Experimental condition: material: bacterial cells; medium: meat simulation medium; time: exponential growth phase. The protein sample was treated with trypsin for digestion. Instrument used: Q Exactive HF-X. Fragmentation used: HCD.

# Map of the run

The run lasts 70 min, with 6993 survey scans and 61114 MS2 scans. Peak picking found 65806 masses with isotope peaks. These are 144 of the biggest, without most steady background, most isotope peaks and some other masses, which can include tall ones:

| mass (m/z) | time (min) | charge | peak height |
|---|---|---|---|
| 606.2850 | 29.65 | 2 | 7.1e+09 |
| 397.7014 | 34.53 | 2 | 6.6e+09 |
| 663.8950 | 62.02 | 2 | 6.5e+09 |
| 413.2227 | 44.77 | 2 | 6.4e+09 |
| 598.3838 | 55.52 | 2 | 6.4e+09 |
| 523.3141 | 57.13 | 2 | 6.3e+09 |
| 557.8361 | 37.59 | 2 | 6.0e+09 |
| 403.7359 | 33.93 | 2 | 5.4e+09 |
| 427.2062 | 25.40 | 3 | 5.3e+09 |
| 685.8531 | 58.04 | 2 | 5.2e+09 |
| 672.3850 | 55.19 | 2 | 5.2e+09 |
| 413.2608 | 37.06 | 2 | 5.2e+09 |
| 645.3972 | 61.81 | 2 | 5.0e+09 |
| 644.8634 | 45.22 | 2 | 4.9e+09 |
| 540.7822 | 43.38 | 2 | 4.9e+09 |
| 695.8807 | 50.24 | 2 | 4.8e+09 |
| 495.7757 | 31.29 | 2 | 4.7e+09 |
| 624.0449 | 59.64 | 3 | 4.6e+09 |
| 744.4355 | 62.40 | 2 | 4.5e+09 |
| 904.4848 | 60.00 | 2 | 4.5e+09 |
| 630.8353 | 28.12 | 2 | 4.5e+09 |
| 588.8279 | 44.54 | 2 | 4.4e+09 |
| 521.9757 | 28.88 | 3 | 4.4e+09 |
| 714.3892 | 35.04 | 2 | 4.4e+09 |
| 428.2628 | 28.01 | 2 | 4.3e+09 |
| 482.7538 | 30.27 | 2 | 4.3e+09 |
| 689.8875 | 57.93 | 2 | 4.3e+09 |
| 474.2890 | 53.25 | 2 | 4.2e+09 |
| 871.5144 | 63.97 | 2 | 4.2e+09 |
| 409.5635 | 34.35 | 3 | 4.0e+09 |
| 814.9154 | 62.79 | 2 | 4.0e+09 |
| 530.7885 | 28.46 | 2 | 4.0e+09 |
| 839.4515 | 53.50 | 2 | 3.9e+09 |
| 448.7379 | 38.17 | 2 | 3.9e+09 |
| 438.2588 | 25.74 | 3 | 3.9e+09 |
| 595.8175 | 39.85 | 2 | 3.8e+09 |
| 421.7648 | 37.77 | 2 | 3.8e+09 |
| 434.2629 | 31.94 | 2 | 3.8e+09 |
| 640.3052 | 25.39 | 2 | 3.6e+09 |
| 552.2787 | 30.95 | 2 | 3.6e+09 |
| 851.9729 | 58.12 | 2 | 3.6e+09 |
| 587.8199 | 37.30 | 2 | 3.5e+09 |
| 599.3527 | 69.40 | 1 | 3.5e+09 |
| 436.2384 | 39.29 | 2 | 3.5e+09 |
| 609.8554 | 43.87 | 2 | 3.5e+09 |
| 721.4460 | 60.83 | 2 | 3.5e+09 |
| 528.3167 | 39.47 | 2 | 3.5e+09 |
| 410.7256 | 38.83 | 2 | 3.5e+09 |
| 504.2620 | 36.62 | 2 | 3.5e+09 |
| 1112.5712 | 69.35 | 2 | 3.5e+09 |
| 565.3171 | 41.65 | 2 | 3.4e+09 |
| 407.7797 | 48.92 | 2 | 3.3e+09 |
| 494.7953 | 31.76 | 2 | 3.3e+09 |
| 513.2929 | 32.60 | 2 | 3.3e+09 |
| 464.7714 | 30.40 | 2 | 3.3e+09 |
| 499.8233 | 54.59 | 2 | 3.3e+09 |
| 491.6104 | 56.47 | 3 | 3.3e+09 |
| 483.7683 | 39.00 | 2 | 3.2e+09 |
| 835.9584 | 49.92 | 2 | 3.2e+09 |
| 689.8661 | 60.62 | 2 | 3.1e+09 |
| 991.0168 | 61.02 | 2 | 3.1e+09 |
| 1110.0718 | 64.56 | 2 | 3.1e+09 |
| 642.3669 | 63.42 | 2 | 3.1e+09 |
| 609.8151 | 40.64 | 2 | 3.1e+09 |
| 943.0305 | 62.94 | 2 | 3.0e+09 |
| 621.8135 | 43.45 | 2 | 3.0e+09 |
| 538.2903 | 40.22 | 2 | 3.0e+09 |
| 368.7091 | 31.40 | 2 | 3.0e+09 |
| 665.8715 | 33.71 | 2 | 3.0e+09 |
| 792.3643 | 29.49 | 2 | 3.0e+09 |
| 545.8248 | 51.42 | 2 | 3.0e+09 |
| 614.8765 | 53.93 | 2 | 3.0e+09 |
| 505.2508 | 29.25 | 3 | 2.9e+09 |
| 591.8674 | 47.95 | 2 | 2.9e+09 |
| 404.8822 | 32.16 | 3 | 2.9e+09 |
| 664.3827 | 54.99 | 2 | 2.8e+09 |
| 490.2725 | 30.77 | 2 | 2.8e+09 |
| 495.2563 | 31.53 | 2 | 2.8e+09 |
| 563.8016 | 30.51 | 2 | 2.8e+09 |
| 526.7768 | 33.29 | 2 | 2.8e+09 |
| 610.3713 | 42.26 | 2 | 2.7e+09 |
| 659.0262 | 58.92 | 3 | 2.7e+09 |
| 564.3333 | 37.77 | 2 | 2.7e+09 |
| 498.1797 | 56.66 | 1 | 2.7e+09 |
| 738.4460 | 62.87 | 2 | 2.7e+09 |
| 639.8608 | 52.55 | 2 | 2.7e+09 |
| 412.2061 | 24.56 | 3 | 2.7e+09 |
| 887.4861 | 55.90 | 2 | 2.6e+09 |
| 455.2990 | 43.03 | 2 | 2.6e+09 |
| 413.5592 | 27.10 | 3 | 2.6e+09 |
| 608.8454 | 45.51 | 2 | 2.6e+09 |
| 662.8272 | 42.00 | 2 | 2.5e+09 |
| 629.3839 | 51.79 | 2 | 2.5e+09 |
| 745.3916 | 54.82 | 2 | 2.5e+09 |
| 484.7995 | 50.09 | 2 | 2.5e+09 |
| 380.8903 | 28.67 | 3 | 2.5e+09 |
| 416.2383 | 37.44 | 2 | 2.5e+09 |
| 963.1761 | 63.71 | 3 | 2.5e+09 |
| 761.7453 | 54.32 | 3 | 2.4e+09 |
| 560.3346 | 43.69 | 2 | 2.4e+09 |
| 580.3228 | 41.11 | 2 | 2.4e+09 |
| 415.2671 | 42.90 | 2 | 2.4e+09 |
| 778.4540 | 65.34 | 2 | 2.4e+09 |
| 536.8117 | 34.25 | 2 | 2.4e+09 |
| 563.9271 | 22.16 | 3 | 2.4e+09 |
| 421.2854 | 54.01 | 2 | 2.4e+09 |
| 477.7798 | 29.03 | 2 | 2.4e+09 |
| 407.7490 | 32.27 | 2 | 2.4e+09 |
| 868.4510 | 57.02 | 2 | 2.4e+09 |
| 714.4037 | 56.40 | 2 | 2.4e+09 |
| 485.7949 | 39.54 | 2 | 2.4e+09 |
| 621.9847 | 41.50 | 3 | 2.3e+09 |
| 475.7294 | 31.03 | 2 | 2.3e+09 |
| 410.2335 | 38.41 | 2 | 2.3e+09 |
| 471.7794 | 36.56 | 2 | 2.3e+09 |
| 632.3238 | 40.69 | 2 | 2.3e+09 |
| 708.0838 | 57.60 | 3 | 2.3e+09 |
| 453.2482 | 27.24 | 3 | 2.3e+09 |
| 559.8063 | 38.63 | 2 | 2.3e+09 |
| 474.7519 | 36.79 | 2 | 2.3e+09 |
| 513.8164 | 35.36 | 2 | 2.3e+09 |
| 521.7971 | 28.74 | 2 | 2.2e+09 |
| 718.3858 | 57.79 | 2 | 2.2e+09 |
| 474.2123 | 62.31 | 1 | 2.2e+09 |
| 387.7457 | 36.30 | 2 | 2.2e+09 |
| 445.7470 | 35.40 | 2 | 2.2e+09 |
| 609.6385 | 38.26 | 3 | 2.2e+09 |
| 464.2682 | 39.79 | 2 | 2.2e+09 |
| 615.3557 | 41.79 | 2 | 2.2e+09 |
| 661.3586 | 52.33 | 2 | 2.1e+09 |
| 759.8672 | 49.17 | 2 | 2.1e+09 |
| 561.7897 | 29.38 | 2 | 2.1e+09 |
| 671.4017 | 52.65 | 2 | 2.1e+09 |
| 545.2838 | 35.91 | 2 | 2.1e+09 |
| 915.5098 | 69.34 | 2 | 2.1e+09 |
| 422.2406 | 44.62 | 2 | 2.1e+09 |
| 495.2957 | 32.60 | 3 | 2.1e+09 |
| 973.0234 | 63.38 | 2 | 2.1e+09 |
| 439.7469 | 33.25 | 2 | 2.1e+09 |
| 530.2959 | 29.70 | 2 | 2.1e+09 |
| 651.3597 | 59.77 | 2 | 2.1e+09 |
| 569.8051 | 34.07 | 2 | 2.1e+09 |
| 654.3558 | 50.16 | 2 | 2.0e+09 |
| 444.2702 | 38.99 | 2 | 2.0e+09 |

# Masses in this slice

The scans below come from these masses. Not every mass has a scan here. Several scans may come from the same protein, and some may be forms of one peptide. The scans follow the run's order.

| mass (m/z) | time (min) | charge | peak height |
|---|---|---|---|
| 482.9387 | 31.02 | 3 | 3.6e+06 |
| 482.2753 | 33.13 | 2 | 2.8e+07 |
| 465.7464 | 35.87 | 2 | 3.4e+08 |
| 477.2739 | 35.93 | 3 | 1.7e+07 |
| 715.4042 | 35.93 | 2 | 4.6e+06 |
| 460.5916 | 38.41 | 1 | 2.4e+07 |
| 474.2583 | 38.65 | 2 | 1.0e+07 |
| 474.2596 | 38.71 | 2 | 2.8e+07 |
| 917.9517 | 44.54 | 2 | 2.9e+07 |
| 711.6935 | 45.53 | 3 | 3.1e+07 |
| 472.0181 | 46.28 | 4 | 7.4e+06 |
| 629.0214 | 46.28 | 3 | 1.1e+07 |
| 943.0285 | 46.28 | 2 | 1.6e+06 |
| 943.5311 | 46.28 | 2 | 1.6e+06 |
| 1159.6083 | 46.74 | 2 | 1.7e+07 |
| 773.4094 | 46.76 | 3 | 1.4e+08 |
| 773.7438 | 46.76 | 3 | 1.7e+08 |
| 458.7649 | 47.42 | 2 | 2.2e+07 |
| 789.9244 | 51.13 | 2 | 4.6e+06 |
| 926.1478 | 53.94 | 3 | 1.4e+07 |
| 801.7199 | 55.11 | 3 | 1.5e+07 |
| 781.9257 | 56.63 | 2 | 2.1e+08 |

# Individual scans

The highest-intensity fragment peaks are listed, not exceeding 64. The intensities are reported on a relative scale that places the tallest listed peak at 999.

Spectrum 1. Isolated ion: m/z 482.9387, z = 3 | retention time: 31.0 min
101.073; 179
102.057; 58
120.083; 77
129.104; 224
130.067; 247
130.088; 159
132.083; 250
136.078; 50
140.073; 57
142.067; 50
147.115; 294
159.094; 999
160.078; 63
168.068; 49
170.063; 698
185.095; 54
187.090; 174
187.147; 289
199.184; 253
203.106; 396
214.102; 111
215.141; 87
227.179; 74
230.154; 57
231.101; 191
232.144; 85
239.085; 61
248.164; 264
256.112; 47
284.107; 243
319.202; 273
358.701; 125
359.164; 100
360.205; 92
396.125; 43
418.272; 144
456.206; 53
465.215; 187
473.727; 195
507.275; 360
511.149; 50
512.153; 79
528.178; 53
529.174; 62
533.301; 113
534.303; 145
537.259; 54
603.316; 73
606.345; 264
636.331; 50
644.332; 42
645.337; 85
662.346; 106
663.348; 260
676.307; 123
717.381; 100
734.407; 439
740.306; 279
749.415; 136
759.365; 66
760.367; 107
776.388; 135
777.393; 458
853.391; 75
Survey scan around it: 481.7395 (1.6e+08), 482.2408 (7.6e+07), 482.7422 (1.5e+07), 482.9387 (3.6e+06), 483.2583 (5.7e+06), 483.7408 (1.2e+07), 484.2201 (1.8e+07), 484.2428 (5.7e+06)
Peak labels: none made
Top candidate: unassigned

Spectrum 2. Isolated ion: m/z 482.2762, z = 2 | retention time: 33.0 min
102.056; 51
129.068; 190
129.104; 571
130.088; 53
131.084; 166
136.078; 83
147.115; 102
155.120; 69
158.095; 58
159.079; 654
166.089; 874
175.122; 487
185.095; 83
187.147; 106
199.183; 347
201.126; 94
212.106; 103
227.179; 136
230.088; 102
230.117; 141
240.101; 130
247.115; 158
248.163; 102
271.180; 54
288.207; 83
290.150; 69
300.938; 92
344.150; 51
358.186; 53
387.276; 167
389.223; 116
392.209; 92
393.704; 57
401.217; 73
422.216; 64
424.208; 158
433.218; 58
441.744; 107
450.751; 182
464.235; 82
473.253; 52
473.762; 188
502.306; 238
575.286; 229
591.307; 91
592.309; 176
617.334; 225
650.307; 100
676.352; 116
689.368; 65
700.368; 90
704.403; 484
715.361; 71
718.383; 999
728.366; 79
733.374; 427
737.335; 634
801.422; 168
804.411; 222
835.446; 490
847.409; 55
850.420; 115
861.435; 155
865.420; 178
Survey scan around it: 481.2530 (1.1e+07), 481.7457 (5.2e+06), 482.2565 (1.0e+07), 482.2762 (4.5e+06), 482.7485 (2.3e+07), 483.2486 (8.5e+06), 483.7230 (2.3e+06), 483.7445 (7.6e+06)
Peak labels:
y(1) +R	175.122
y(2) +I	288.207
y(6)	704.403
y(7) +M	835.446
y(1)-NH3	158.095
y(2)-NH3	271.180
p-NH3++	473.762
Imm-E	102.056
Top candidate: KMESLSIR (98%)
Protein: Multidrug ABC transporter permease (CKN69_12895, A0A7Z8CXI7)

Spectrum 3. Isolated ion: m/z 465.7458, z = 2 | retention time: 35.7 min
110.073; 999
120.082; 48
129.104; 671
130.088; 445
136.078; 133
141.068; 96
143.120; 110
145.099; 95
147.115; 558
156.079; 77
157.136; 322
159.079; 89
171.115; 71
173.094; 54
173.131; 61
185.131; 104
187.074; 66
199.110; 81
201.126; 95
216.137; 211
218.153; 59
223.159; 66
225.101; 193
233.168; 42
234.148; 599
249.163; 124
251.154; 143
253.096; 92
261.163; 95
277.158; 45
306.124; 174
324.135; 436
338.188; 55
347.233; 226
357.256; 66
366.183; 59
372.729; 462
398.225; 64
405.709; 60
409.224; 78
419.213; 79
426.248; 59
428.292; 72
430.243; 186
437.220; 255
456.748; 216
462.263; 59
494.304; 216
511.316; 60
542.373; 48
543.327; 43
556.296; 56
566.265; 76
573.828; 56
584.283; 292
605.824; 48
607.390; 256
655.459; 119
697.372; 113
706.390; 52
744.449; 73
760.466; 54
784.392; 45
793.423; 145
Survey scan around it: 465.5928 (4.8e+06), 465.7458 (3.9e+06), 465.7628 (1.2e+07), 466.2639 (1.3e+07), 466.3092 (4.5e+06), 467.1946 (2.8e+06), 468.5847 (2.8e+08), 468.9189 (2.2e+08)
Peak labels:
y(1) +K	147.115
y(2) +S	234.148
y(3) +L	347.233
y(4) +D	462.263
y(6) +IM	706.390
y(7) +S	793.423
b(2) +HS	225.101
b(3) +I	338.188
y(1)-H2O	129.104
y(1)-NH3	130.088
y(2)-H2O	216.137
Imm-H	110.073
Top candidate: HSIMDLSK (99%)
Protein: dTDP-4-dehydrorhamnose reductase (rfbD, A0A2R7ZYF1)

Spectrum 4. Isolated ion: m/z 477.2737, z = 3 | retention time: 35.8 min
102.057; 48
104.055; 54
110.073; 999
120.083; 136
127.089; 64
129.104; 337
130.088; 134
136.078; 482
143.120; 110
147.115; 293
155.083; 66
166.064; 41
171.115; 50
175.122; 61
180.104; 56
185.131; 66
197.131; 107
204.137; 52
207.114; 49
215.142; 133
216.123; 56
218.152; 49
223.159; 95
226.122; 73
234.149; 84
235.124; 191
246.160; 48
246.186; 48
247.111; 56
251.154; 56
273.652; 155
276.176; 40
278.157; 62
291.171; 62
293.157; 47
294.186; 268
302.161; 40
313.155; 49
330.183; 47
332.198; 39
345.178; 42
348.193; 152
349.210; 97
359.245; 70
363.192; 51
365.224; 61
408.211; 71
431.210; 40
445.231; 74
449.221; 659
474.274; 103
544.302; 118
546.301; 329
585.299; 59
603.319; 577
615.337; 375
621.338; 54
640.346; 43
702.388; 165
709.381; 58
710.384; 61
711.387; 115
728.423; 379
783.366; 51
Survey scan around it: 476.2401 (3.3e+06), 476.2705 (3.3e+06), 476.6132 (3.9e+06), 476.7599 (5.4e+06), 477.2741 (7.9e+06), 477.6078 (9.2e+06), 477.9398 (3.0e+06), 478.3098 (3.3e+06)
Peak labels:
y(1) +K	147.115
y(2) +G	204.137
y(3) +S	291.171
y(4) +G	348.193
y(6) +PT	546.301
y(6)++	273.652
y(7) +G	603.319
y(7)++	302.161
y(8) +V	702.388
b(4)	445.231
b(5) +V	544.302
b(6) +A	615.337
b(7) +L	728.423
y(1)-H2O	129.104
y(1)-NH3	130.088
y(4)-H2O	330.183
y(7)-H2O++	293.157
internal GPTG	313.155
Imm-M	104.055
Top candidate: KGQMVALVGPTGSGK (99%)
Protein: Multidrug ABC transporter permease (CKN69_12895, A0A7Z8CXI7)

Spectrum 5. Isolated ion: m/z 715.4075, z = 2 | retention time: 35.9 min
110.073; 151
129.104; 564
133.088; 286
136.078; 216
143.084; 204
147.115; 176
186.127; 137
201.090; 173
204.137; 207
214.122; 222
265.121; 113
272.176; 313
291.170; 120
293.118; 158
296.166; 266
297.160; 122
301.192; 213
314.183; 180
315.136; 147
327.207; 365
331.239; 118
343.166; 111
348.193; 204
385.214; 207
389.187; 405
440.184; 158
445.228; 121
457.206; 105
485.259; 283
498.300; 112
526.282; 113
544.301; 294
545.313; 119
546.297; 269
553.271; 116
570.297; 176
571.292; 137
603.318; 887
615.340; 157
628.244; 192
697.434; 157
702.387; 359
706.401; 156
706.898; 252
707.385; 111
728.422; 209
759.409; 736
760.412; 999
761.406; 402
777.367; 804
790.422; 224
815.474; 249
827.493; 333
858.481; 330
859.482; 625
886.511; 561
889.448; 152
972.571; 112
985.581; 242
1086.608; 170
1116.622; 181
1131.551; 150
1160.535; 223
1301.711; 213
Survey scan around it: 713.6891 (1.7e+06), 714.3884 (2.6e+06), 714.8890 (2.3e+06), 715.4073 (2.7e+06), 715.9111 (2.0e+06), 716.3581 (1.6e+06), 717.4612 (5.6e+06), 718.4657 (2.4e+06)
The same neutral mass as scan 4, at another charge and at about the same time. Shared peaks include that scan's b(7), y(1), y(2), y(3), y(4), y(6), y(7) and y(8).
Peak labels:
y(1) +K	147.115
y(2) +G	204.137
y(3) +S	291.170
y(4) +G	348.193
y(6) +PT	546.297
y(7) +G	603.318
y(8) +V	702.387
y(9) +L	815.474
y(10) +A	886.511
y(11) +V	985.581
y(12) +M	1116.622
y(14) +GQ	1301.711
b(2) +KG	186.127
b(3) +Q	314.183
b(4) +M	445.228
b(5) +V	544.301
b(6) +A	615.340
b(7) +L	728.422
b(8) +V	827.493
y(1)-H2O	129.104
b(3)-NH3	297.160
p-H2O++	706.401
p-NH3++	706.898
Top candidate: KGQMVALVGPTGSGK (99%)
Protein: Multidrug ABC transporter permease (CKN69_12895, A0A7Z8CXI7)
Looks chimeric with: AAAENIVPNTTGAAK, 2+, precursor 714.39. Ions: b(2) 143.084, b(3) 214.122, b(4) 343.166, b(6) 570.297, y(8) 759.409, y(9) 858.481

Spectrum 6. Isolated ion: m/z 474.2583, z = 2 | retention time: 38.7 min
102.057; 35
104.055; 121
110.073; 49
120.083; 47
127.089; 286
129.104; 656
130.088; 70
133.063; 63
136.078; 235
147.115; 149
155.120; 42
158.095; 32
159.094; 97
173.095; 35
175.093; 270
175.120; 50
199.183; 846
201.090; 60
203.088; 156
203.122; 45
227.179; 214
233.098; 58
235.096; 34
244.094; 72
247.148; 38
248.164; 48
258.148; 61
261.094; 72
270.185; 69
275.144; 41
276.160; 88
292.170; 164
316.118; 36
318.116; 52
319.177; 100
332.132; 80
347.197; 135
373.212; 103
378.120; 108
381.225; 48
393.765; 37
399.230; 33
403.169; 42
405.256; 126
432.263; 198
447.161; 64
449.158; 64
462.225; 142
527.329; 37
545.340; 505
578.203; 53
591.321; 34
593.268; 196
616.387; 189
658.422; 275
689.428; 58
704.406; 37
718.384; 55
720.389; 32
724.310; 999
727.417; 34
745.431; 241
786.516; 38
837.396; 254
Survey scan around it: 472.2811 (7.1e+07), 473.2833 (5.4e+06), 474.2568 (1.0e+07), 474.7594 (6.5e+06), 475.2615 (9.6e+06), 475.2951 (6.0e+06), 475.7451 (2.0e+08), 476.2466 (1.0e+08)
Peak labels:
y(1) +R	175.120
y(3) +SG	319.177
y(4) +I	432.263
y(6) +AI	616.387
y(7) +E	745.431
b(2) +AM	203.088
b(3) +E	332.132
b(4) +A	403.169
y(1)-NH3	158.095
y(7)-H2O	727.417
a(2)	175.093
internal ISG	258.148
Imm-E	102.057
Imm-M	104.055
Top candidate: AMEAIISGR (99%)
Protein: Multidrug ABC transporter permease (CKN69_12895, A0A7Z8CXI7)

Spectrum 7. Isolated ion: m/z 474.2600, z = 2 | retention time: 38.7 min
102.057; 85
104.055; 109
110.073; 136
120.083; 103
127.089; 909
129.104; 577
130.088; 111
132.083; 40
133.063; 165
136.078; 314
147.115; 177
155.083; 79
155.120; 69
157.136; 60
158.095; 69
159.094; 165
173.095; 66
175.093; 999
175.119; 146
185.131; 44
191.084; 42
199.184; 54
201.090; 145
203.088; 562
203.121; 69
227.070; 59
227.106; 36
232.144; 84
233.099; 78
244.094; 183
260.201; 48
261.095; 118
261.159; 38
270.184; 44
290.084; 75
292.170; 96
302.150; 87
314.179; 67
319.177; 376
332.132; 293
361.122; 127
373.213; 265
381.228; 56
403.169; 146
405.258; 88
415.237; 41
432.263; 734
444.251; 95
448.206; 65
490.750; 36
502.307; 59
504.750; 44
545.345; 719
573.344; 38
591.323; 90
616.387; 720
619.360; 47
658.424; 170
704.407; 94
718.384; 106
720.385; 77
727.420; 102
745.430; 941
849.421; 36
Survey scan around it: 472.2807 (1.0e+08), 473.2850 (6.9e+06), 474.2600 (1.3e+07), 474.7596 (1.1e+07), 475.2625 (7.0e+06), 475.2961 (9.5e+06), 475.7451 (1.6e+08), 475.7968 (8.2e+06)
The same precursor as scan 6 and at about the same time. The peaks in common include that scan's b(2), b(3), b(4), y(1), y(3), y(4), y(6) and y(7).
Peak labels:
y(1) +R	175.119
y(2) +G	232.144
y(3) +S	319.177
y(4) +I	432.263
y(5) +I	545.345
y(6) +A	616.387
y(7) +E	745.430
b(2) +AM	203.088
b(3) +E	332.132
b(4) +A	403.169
y(1)-NH3	158.095
y(3)-NH3	302.150
y(4)-NH3	415.237
y(7)-H2O	727.420
a(2)	175.093
internal AI-CO	157.136
internal EA-CO	173.095
internal AI	185.131
internal EA	201.090
internal ME-CO	233.099
internal ME	261.095
Imm-E	102.057
Imm-M	104.055
Top candidate: AMEAIISGR (99%)
Protein: Multidrug ABC transporter permease (CKN69_12895, A0A7Z8CXI7)

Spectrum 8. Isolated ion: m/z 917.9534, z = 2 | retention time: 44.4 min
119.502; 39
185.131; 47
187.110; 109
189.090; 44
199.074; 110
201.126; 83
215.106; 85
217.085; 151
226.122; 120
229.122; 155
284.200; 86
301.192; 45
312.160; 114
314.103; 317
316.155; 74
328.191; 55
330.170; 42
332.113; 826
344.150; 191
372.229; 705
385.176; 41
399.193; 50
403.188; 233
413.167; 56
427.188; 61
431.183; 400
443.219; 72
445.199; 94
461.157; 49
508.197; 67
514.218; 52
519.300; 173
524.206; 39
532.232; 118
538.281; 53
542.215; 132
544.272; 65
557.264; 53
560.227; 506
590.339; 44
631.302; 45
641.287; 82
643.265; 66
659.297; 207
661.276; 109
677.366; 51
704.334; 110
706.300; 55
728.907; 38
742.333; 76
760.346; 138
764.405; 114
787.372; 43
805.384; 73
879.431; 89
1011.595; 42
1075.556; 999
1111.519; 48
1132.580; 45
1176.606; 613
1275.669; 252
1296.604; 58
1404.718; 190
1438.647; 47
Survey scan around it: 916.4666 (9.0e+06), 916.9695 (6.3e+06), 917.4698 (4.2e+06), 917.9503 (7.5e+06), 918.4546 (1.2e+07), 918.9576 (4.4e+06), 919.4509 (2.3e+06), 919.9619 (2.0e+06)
Peak labels:
y(3) +PQK	372.229
y(4) +F	519.300
y(5) +A	590.339
y(6) +S	677.366
y(7) +S	764.405
y(8) +D	879.431
y(10) +PV	1075.556
y(10)++	538.281
y(11) +T	1176.606
y(12) +V	1275.669
y(13) +E	1404.718
b(2) +DT	217.085
b(3) +D	332.113
b(4) +V	431.183
b(5) +E	560.227
b(6) +V	659.297
b(7) +T	760.346
b(2)-H2O	199.074
b(3)-H2O	314.103
b(5)-H2O	542.215
b(6)-H2O	641.287
b(7)-H2O	742.333
a(2)	189.090
a(4)	403.188
a(5)	532.232
a(6)	631.302
internal DV-CO	187.110
internal VT	201.126
internal DV	215.106
internal PQ	226.122
internal VE	229.122
internal PVD	312.160
internal TDV	316.155
internal VEV	328.191
internal EVT	330.170
internal DVE	344.150
internal PVDS	399.193
internal DVEV	443.219
internal TDVE	445.199
internal PVDSSA	557.264
Top candidate: DTDVEVTPVDSSAFPQK (99%)
Protein: dTDP-4-dehydrorhamnose reductase (rfbD, A0A2R7ZYF1)

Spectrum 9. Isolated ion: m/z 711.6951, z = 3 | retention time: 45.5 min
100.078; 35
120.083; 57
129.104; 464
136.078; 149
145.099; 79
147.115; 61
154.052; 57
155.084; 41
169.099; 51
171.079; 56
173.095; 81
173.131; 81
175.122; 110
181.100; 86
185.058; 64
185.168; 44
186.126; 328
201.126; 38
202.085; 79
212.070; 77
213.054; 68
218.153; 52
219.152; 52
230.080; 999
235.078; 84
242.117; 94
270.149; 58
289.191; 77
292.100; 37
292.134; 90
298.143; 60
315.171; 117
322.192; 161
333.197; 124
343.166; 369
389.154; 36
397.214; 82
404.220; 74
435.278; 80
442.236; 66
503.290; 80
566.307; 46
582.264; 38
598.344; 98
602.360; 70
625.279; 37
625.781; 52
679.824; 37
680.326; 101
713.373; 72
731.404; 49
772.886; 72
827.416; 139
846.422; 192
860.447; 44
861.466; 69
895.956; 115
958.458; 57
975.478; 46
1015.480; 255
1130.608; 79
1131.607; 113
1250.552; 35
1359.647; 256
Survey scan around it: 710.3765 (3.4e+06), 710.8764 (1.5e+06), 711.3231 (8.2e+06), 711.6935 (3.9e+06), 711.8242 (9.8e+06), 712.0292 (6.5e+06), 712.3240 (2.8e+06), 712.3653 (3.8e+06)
Peak labels:
y(1) +K	147.115
y(2) +A	218.153
y(3) +A	289.191
y(3)++	145.099
y(4) +D	404.220
y(5) +V	503.290
y(6) +V	602.360
y(7) +E	731.404
y(8) +E	860.447
y(9) +D	975.478
y(13)	1359.647
y(13)++	680.326
y(15)++ +GK	772.886
y(16)++ +F	846.422
y(17)++ +V	895.956
b(2) +DN	230.080
b(3) +I	343.166
b(4) +V	442.236
b(18)++	958.458
y(1)-H2O	129.104
y(2)-NH3	201.126
b(2)-H2O	212.070
b(2)-NH3	213.054
a(2)	202.085
a(3)	315.171
internal GK	186.126
internal FGK	333.197
Imm-F	120.083
Top candidate: DNIVFGKPDATDEEVVDAAK (99%)
Protein: Multidrug ABC transporter permease (CKN69_12895, A0A7Z8CXI7)
Looks chimeric with: ATSM[Oxidation]GMNDYIFR, 2+, precursor 711.32. Ions: b(2) 173.095, y(1) 175.122, y(2) 322.192, y(3) 435.278, y(4) 598.344, y(5) 713.373, y(6) 827.416, y(8) 1015.480

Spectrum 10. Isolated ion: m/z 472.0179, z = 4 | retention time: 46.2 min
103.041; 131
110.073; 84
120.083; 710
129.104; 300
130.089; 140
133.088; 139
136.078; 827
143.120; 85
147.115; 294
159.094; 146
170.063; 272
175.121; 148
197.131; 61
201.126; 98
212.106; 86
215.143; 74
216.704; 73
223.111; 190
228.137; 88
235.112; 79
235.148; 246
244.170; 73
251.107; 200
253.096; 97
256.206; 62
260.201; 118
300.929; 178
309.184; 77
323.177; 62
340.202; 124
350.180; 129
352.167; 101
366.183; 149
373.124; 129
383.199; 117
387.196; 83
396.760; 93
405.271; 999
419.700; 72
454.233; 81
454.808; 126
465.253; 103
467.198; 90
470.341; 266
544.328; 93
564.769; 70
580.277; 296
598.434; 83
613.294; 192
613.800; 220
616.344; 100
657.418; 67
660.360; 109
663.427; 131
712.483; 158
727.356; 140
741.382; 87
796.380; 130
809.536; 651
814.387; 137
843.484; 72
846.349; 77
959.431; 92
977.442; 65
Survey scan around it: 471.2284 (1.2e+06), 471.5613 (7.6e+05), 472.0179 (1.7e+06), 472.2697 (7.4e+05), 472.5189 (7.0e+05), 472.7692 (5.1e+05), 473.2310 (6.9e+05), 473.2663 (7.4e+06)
Peak labels:
y(1) +K	147.115
y(2) +L	260.201
y(4) +PI	470.341
y(5) +K	598.434
y(6) +N	712.483
y(7) +P	809.536
y(7)++	405.271
y(8)++ +V	454.808
b(3) +LDH	366.183
b(4) +V	465.253
b(5) +D	580.277
b(6) +F	727.356
b(7) +S	814.387
b(8) +Y	977.442
y(1)-H2O	129.104
y(1)-NH3	130.089
y(7)-NH3++	396.760
b(7)-H2O	796.380
b(8)-H2O	959.431
a(2)	201.126
internal VP	197.131
internal PN	212.106
internal SY-CO	223.111
internal FS	235.112
internal SY	251.107
internal DH	253.096
internal PNK	340.202
internal DHV	352.167
internal DHVD	467.198
internal PNKPIL	663.427
Imm-H	110.073
Imm-F	120.083
Imm-Y	136.078
Top candidate: LDHVDFSYVPNKPILK (99%)
Protein: Multidrug ABC transporter permease (CKN69_12895, A0A7Z8CXI7)

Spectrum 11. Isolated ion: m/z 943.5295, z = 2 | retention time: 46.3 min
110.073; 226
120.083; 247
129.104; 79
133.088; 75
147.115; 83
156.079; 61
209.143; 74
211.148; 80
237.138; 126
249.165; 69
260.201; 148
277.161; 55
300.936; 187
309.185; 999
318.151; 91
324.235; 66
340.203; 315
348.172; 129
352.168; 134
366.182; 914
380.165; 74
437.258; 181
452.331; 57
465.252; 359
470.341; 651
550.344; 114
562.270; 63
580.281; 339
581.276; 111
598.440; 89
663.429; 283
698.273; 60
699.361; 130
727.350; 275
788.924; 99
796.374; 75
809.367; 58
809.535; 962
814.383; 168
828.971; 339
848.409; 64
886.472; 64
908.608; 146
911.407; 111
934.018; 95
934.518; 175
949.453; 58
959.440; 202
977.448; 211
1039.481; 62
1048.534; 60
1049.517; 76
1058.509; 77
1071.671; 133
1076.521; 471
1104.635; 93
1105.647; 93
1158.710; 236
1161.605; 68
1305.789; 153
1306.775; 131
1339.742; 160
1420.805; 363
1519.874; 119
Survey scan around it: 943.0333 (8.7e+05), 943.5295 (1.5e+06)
Peak labels:
y(1) +K	147.115
y(2) +L	260.201
y(4) +PI	470.341
y(5) +K	598.440
y(7) +PN	809.535
y(8) +V	908.608
y(9) +Y	1071.671
y(10) +S	1158.710
y(12) +DF	1420.805
y(13) +V	1519.874
y(14)++ +H	828.971
b(3) +LDH	366.182
b(4) +V	465.252
b(5) +D	580.281
b(6) +F	727.350
b(7) +S	814.383
b(8) +Y	977.448
b(9) +V	1076.521
y(1)-H2O	129.104
y(4)-H2O	452.331
b(3)-H2O	348.172
b(5)-H2O	562.270
b(7)-H2O	796.374
b(8)-H2O	959.440
b(9)-H2O	1058.509
b(12)-H2O++	699.361
a(4)	437.258
a(8)	949.453
p-H2O++	934.018
p-NH3++	934.518
internal HV-CO	209.143
internal PI	211.148
internal HV	237.138
internal PIL	324.235
internal PNK	340.203
internal DHV	352.168
internal PNKPI	550.344
internal PNKPIL	663.429
Imm-H	110.073
Imm-F	120.083
Top candidate: LDHVDFSYVPNKPILK picked at isotope +1 (90%)
Protein: Multidrug ABC transporter permease (CKN69_12895, A0A7Z8CXI7)

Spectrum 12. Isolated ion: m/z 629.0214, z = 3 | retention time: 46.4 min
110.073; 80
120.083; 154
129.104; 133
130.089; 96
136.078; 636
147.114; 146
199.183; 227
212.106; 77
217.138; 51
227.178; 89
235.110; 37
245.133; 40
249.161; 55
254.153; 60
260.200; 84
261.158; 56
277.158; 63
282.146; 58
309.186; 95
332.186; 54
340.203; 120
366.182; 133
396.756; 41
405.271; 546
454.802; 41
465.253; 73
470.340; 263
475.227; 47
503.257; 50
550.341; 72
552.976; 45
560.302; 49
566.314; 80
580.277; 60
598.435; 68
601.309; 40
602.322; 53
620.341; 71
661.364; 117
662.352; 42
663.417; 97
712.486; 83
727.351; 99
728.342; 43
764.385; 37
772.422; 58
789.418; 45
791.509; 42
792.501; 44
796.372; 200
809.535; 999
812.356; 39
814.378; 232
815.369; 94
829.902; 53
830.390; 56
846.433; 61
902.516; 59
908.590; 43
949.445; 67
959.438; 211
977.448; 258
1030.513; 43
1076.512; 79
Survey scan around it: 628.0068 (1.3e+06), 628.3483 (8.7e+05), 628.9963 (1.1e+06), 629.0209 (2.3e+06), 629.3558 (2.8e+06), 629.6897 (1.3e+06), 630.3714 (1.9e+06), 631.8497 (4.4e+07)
The same neutral mass as scan 10, in a different charge state and at about the same time. The peaks in common include scan 10's y(1), y(2), y(4), y(5), y(6), y(7), y(7)++ and y(8)++.
Peak labels:
y(1) +K	147.114
y(2) +L	260.200
y(4) +PI	470.340
y(5) +K	598.435
y(6) +N	712.486
y(7) +P	809.535
y(7)++	405.271
y(8)++ +V	454.802
b(3) +LDH	366.182
b(4) +V	465.253
b(5) +D	580.277
b(6) +F	727.351
b(7) +S	814.378
b(8) +Y	977.448
b(9) +V	1076.512
y(1)-H2O	129.104
y(1)-NH3	130.089
y(7)-NH3	792.501
y(7)-NH3++	396.756
b(7)-H2O	796.372
b(8)-H2O	959.438
internal IL-CO	199.183
internal PN	212.106
internal IL	227.178
internal FS	235.110
internal PNK	340.203
internal PNKPI	550.341
Imm-H	110.073
Imm-F	120.083
Imm-Y	136.078
Top candidate: LDHVDFSYVPNKPILK (99%)
Protein: Multidrug ABC transporter permease (CKN69_12895, A0A7Z8CXI7)

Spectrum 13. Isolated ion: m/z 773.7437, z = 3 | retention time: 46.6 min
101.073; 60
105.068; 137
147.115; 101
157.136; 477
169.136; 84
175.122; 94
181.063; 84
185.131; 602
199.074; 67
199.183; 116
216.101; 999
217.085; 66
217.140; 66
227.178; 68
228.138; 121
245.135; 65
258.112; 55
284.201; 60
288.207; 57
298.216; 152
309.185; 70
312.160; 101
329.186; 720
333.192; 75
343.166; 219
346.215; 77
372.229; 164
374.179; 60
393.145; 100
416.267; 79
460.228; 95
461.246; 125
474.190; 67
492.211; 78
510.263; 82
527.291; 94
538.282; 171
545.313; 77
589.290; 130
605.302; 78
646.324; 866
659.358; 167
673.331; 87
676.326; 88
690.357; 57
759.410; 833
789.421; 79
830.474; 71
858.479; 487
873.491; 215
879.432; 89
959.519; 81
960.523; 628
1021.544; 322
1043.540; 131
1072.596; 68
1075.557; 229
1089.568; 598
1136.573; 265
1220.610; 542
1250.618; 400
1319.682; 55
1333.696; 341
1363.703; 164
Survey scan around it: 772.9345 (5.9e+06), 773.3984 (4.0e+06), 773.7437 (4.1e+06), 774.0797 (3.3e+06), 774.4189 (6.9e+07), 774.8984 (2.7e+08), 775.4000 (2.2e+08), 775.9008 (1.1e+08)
Peak labels:
y(1) +K	147.115
y(3) +PQ	372.229
y(8)	879.432
y(10) +PV	1075.557
y(10)++	538.282
b(9)	1043.540
y(6)-H2O	659.358
Imm-Q	101.073
Top candidate: EILKDTDVEVTPVDSSAFPQK picked at isotope +1 (60%); else another sequence or form (40%)
Protein: dTDP-4-dehydrorhamnose reductase (rfbD, A0A2R7ZYF1), if the peptide is right

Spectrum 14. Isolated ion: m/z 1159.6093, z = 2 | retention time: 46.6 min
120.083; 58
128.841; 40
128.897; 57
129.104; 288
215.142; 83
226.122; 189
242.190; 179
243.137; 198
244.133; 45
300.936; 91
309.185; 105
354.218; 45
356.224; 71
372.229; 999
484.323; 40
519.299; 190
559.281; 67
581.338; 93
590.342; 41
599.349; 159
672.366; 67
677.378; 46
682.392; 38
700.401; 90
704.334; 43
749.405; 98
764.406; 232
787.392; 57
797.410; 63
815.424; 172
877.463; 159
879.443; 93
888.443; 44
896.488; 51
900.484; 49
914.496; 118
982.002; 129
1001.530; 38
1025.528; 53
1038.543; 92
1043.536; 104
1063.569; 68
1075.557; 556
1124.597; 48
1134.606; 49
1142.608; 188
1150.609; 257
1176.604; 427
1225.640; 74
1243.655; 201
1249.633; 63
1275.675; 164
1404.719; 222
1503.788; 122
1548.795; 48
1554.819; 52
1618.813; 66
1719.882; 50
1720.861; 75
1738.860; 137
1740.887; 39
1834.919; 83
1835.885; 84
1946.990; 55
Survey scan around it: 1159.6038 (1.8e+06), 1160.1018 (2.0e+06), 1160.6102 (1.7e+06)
Relative to scan 8, the neutral mass is about 483.31 Da heavier. Shared peaks include that scan's y(5), y(6), y(7), y(8), y(10), y(11), y(12) and y(13). Moved by the same mass: that scan's b(2) to 700.401 (b(6) here), b(3) to 815.424 (b(7) here), b(4) to 914.496 (b(8) here), b(5) to 1043.536 (b(9) here), b(6) to 1142.608 (b(10) here).
Peak labels:
y(3) +PQK	372.229
y(4) +F	519.299
y(5) +A	590.342
y(6) +S	677.378
y(7) +S	764.406
y(8) +D	879.443
y(10) +PV	1075.557
y(11) +T	1176.604
y(12) +V	1275.675
y(13) +E	1404.719
y(14) +V	1503.788
y(15) +D	1618.813
y(16) +T	1719.882
y(18)++ +KD	982.002
y(19)++ +L	1038.543
b(2) +EI	243.137
b(3) +L	356.224
b(4) +K	484.323
b(5) +D	599.349
b(6) +T	700.401
b(7) +D	815.424
b(8) +V	914.496
b(9) +E	1043.536
b(10) +V	1142.608
b(11) +T	1243.655
b(14) +PVD	1554.819
b(18)	1946.990
y(1)-H2O	129.104
y(3)-H2O	354.218
b(5)-H2O	581.338
b(6)-H2O	682.392
b(7)-H2O	797.410
b(8)-H2O	896.488
b(9)-H2O	1025.528
b(10)-H2O	1124.597
b(11)-H2O	1225.640
a(2)	215.142
p-H2O++	1150.609
internal PQ	226.122
internal LK	242.190
internal KD	244.133
Imm-F	120.083
Top candidate: EILKDTDVEVTPVDSSAFPQK (99%)
Protein: dTDP-4-dehydrorhamnose reductase (rfbD, A0A2R7ZYF1)

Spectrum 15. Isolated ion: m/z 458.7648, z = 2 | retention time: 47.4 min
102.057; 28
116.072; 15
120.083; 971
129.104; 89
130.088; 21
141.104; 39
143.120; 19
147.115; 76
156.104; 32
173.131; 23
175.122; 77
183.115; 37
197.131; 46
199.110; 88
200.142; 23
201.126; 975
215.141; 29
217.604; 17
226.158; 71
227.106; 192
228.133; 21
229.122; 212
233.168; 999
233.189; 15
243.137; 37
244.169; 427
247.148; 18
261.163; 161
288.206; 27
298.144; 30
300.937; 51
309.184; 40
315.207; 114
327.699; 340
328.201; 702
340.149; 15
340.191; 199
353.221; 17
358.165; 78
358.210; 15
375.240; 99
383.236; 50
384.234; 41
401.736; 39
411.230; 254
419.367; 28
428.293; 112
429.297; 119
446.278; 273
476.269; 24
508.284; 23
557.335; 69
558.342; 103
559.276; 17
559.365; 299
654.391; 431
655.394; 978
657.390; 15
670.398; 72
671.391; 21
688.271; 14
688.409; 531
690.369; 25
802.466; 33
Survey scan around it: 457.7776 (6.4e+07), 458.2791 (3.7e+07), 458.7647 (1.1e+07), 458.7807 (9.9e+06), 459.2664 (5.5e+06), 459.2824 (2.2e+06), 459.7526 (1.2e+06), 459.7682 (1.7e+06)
Peak labels:
y(1) +R	175.122
y(2) +L	288.206
y(3) +S	375.240
y(4) +A	446.278
y(5) +L	559.365
y(6) +E	688.409
b(2) +DI	229.122
b(3) +E	358.165
y(3)-NH3	358.210
y(6)-H2O	670.398
a(2)	201.126
Imm-E	102.057
Top candidate: DIELASLR (99%)
Protein: Multidrug ABC transporter permease (CKN69_12895, A0A7Z8CXI7)
Looks chimeric with: LFPELAPK, 2+, precursor 457.78. Ions: y(1) 147.115, y(2) 244.169, b(2) 261.163, y(3) 315.207, y(4) 428.293, y(5) 557.335, y(6) 654.391

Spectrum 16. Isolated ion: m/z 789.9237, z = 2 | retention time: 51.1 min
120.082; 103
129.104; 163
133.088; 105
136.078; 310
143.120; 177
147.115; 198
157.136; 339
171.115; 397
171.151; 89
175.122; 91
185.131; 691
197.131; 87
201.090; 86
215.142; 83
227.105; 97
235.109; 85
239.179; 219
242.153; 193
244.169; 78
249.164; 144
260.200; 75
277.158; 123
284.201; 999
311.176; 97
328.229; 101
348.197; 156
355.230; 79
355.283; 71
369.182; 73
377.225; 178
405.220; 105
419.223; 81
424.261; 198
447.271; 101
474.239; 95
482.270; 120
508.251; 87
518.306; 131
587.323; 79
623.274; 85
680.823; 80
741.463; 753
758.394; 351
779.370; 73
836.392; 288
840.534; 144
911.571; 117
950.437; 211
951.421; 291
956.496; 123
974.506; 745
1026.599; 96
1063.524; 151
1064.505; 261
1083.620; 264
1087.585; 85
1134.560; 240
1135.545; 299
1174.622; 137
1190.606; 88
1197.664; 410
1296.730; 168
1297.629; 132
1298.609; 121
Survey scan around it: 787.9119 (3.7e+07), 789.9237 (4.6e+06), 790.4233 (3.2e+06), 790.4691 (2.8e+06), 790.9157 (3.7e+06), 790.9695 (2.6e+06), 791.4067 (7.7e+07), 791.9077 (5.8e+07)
Peak labels:
y(1) +K	147.115
y(2) +L	260.200
y(8)	974.506
y(9) +I	1087.585
y(10) +S	1174.622
b(2) +AL	185.131
b(3) +G	242.153
b(4) +Y	405.220
y(1)-H2O	129.104
y(6)-H2O	758.394
y(8)-H2O	956.496
b(5)-H2O	474.239
b(6)-H2O	587.323
a(2)	157.136
a(4)	377.225
Imm-Y	136.078
Top candidate: ALGYSIPTW[Oxidation]QDALK (65%); else another sequence or form (35%)
Protein: dTDP-4-dehydrorhamnose reductase (rfbD, A0A2R7ZYF1), if the peptide is right

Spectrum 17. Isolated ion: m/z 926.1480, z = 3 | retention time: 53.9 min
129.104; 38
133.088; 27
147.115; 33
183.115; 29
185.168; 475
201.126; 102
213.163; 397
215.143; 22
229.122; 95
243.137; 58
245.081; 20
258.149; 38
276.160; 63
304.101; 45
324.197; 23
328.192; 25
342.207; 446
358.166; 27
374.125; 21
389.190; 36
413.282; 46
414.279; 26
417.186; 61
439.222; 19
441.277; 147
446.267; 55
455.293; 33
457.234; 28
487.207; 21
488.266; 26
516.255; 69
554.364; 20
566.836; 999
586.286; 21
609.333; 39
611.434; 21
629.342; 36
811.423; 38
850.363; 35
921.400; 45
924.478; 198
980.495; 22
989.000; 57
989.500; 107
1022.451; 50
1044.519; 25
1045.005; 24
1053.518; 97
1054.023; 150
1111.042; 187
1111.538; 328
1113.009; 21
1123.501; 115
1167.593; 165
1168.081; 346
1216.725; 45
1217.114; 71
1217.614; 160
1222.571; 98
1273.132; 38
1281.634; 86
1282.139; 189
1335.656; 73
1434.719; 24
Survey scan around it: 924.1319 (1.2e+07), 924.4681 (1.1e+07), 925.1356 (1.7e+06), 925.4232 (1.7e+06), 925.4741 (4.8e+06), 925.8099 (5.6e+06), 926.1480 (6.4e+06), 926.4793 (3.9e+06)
Peak labels:
y(1) +K	147.115
y(2) +E	276.160
y(4) +GI	446.267
y(5) +Y	609.333
y(14)++	811.423
y(16)++ +PE	924.478
y(17)++ +E	989.000
y(18)++ +E	1053.518
y(19)++ +D	1111.042
y(21)++ +VL	1217.114
y(22)++ +E	1281.634
b(2) +VI	213.163
b(3) +E	342.207
b(4) +V	441.277
b(5) +L	554.364
y(1)-H2O	129.104
y(2)-H2O	258.149
y(17)-NH3++	980.495
y(18)-H2O++	1044.519
y(18)-NH3++	1045.005
y(22)-NH3++	1273.132
b(3)-H2O	324.197
a(2)	185.168
a(4)	413.282
internal VLD	328.192
internal LDE	358.166
internal DEE	374.125
internal IEVL	455.293
internal EVLD	457.234
y(17)++ M+1	989.500
y(18)++ M+1	1054.023
y(19)++ M+1	1111.538
y(21)++ M+1	1217.614
y(22)++ M+1	1282.139
Top candidate: VIEVLDEEPEVERPTVEAMYGIEK picked at isotope +2 (99%)
Protein: Multidrug ABC transporter permease (CKN69_12895, A0A7Z8CXI7)

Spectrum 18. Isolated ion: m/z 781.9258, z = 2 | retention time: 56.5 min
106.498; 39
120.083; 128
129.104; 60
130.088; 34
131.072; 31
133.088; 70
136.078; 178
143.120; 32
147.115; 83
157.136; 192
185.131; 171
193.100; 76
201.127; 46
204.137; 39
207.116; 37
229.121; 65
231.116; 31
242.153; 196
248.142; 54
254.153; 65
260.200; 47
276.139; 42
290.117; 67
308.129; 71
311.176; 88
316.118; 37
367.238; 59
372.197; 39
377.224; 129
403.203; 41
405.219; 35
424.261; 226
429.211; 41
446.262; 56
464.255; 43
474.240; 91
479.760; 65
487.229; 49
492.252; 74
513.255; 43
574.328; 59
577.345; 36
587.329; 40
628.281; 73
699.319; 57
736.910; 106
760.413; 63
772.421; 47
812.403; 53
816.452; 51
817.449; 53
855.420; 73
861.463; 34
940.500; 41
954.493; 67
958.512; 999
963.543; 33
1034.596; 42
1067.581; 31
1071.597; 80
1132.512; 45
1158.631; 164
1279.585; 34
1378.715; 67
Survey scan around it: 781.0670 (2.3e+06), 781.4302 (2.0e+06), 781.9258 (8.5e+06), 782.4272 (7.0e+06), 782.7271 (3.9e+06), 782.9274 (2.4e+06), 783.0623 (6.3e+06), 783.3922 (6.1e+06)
Peak labels:
y(1) +K	147.115
y(2) +L	260.200
y(4) +DA	446.262
y(5) +Q	574.328
y(6) +W	760.413
y(7) +T	861.463
y(8) +P	958.512
y(8)++	479.760
y(9) +I	1071.597
y(10) +S	1158.631
y(12) +GY	1378.715
b(2) +AL	185.131
b(3) +G	242.153
b(4) +Y	405.219
b(5) +S	492.252
y(1)-H2O	129.104
y(1)-NH3	130.088
y(8)-H2O	940.500
b(5)-H2O	474.240
b(6)-H2O	587.329
a(2)	157.136
a(4)	377.224
a(5)	464.255
internal SI	201.127
internal GYS-H2O	290.117
internal GYS	308.129
internal PTWQ	513.255
internal PTWQD	628.281
internal PTWQDA	699.319
Imm-Y	136.078
Top candidate: ALGYSIPTWQDALK (99%)
Protein: dTDP-4-dehydrorhamnose reductase (rfbD, A0A2R7ZYF1)

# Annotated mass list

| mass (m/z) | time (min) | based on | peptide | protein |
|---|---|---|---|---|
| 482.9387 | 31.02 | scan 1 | no label | - |
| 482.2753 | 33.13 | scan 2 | KMESLSIR | Multidrug ABC transporter permease (A0A7Z8CXI7) |
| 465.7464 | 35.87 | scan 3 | HSIMDLSK | rfbD |
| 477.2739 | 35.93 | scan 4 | KGQMVALVGPTGSGK | Multidrug ABC transporter permease (A0A7Z8CXI7) |
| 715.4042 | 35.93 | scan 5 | KGQMVALVGPTGSGK | Multidrug ABC transporter permease (A0A7Z8CXI7) |
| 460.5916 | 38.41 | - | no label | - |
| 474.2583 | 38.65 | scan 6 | AMEAIISGR | Multidrug ABC transporter permease (A0A7Z8CXI7) |
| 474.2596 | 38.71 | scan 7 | AMEAIISGR | Multidrug ABC transporter permease (A0A7Z8CXI7) |
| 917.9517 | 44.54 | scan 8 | DTDVEVTPVDSSAFPQK | rfbD |
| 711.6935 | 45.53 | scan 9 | DNIVFGKPDATDEEVVDAAK | Multidrug ABC transporter permease (A0A7Z8CXI7) |
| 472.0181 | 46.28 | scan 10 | LDHVDFSYVPNKPILK | Multidrug ABC transporter permease (A0A7Z8CXI7) |
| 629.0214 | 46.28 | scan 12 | LDHVDFSYVPNKPILK | Multidrug ABC transporter permease (A0A7Z8CXI7) |
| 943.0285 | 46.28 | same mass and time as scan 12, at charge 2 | LDHVDFSYVPNKPILK | Multidrug ABC transporter permease (A0A7Z8CXI7) |
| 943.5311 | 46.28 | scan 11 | LDHVDFSYVPNKPILK picked at isotope +1 | Multidrug ABC transporter permease (A0A7Z8CXI7) |
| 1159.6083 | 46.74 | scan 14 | EILKDTDVEVTPVDSSAFPQK | rfbD |
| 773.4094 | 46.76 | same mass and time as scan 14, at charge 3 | EILKDTDVEVTPVDSSAFPQK | rfbD |
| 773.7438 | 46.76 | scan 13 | EILKDTDVEVTPVDSSAFPQK picked at isotope +1 (uncertain) | rfbD, if the peptide is right |
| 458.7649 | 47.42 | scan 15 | DIELASLR | Multidrug ABC transporter permease (A0A7Z8CXI7) |
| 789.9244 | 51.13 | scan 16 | ALGYSIPTW[Oxidation]QDALK (uncertain) | rfbD, if the peptide is right |
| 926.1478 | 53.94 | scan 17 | VIEVLDEEPEVERPTVEAMYGIEK picked at isotope +2 | Multidrug ABC transporter permease (A0A7Z8CXI7) |
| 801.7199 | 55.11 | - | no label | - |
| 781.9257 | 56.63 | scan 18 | ALGYSIPTWQDALK | rfbD |

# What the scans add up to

- Scans 2, 4, 5, 6, 7, 9, 10, 11, 12, 15 and 17: 7 peptides of Multidrug ABC transporter permease (CKN69_12895, A0A7Z8CXI7). These scans cover residues 107-114, 322-345, 349-364, 372-386, 413-420, 439-458 and 525-533 of its 586 residues.
- Scans 3, 8, 14 and 18: 4 peptides of dTDP-4-dehydrorhamnose reductase (rfbD, A0A2R7ZYF1). These scans cover residues 223-243, 249-256 and 259-272 of its 280 residues. Scans 13 and 16 may belong here too.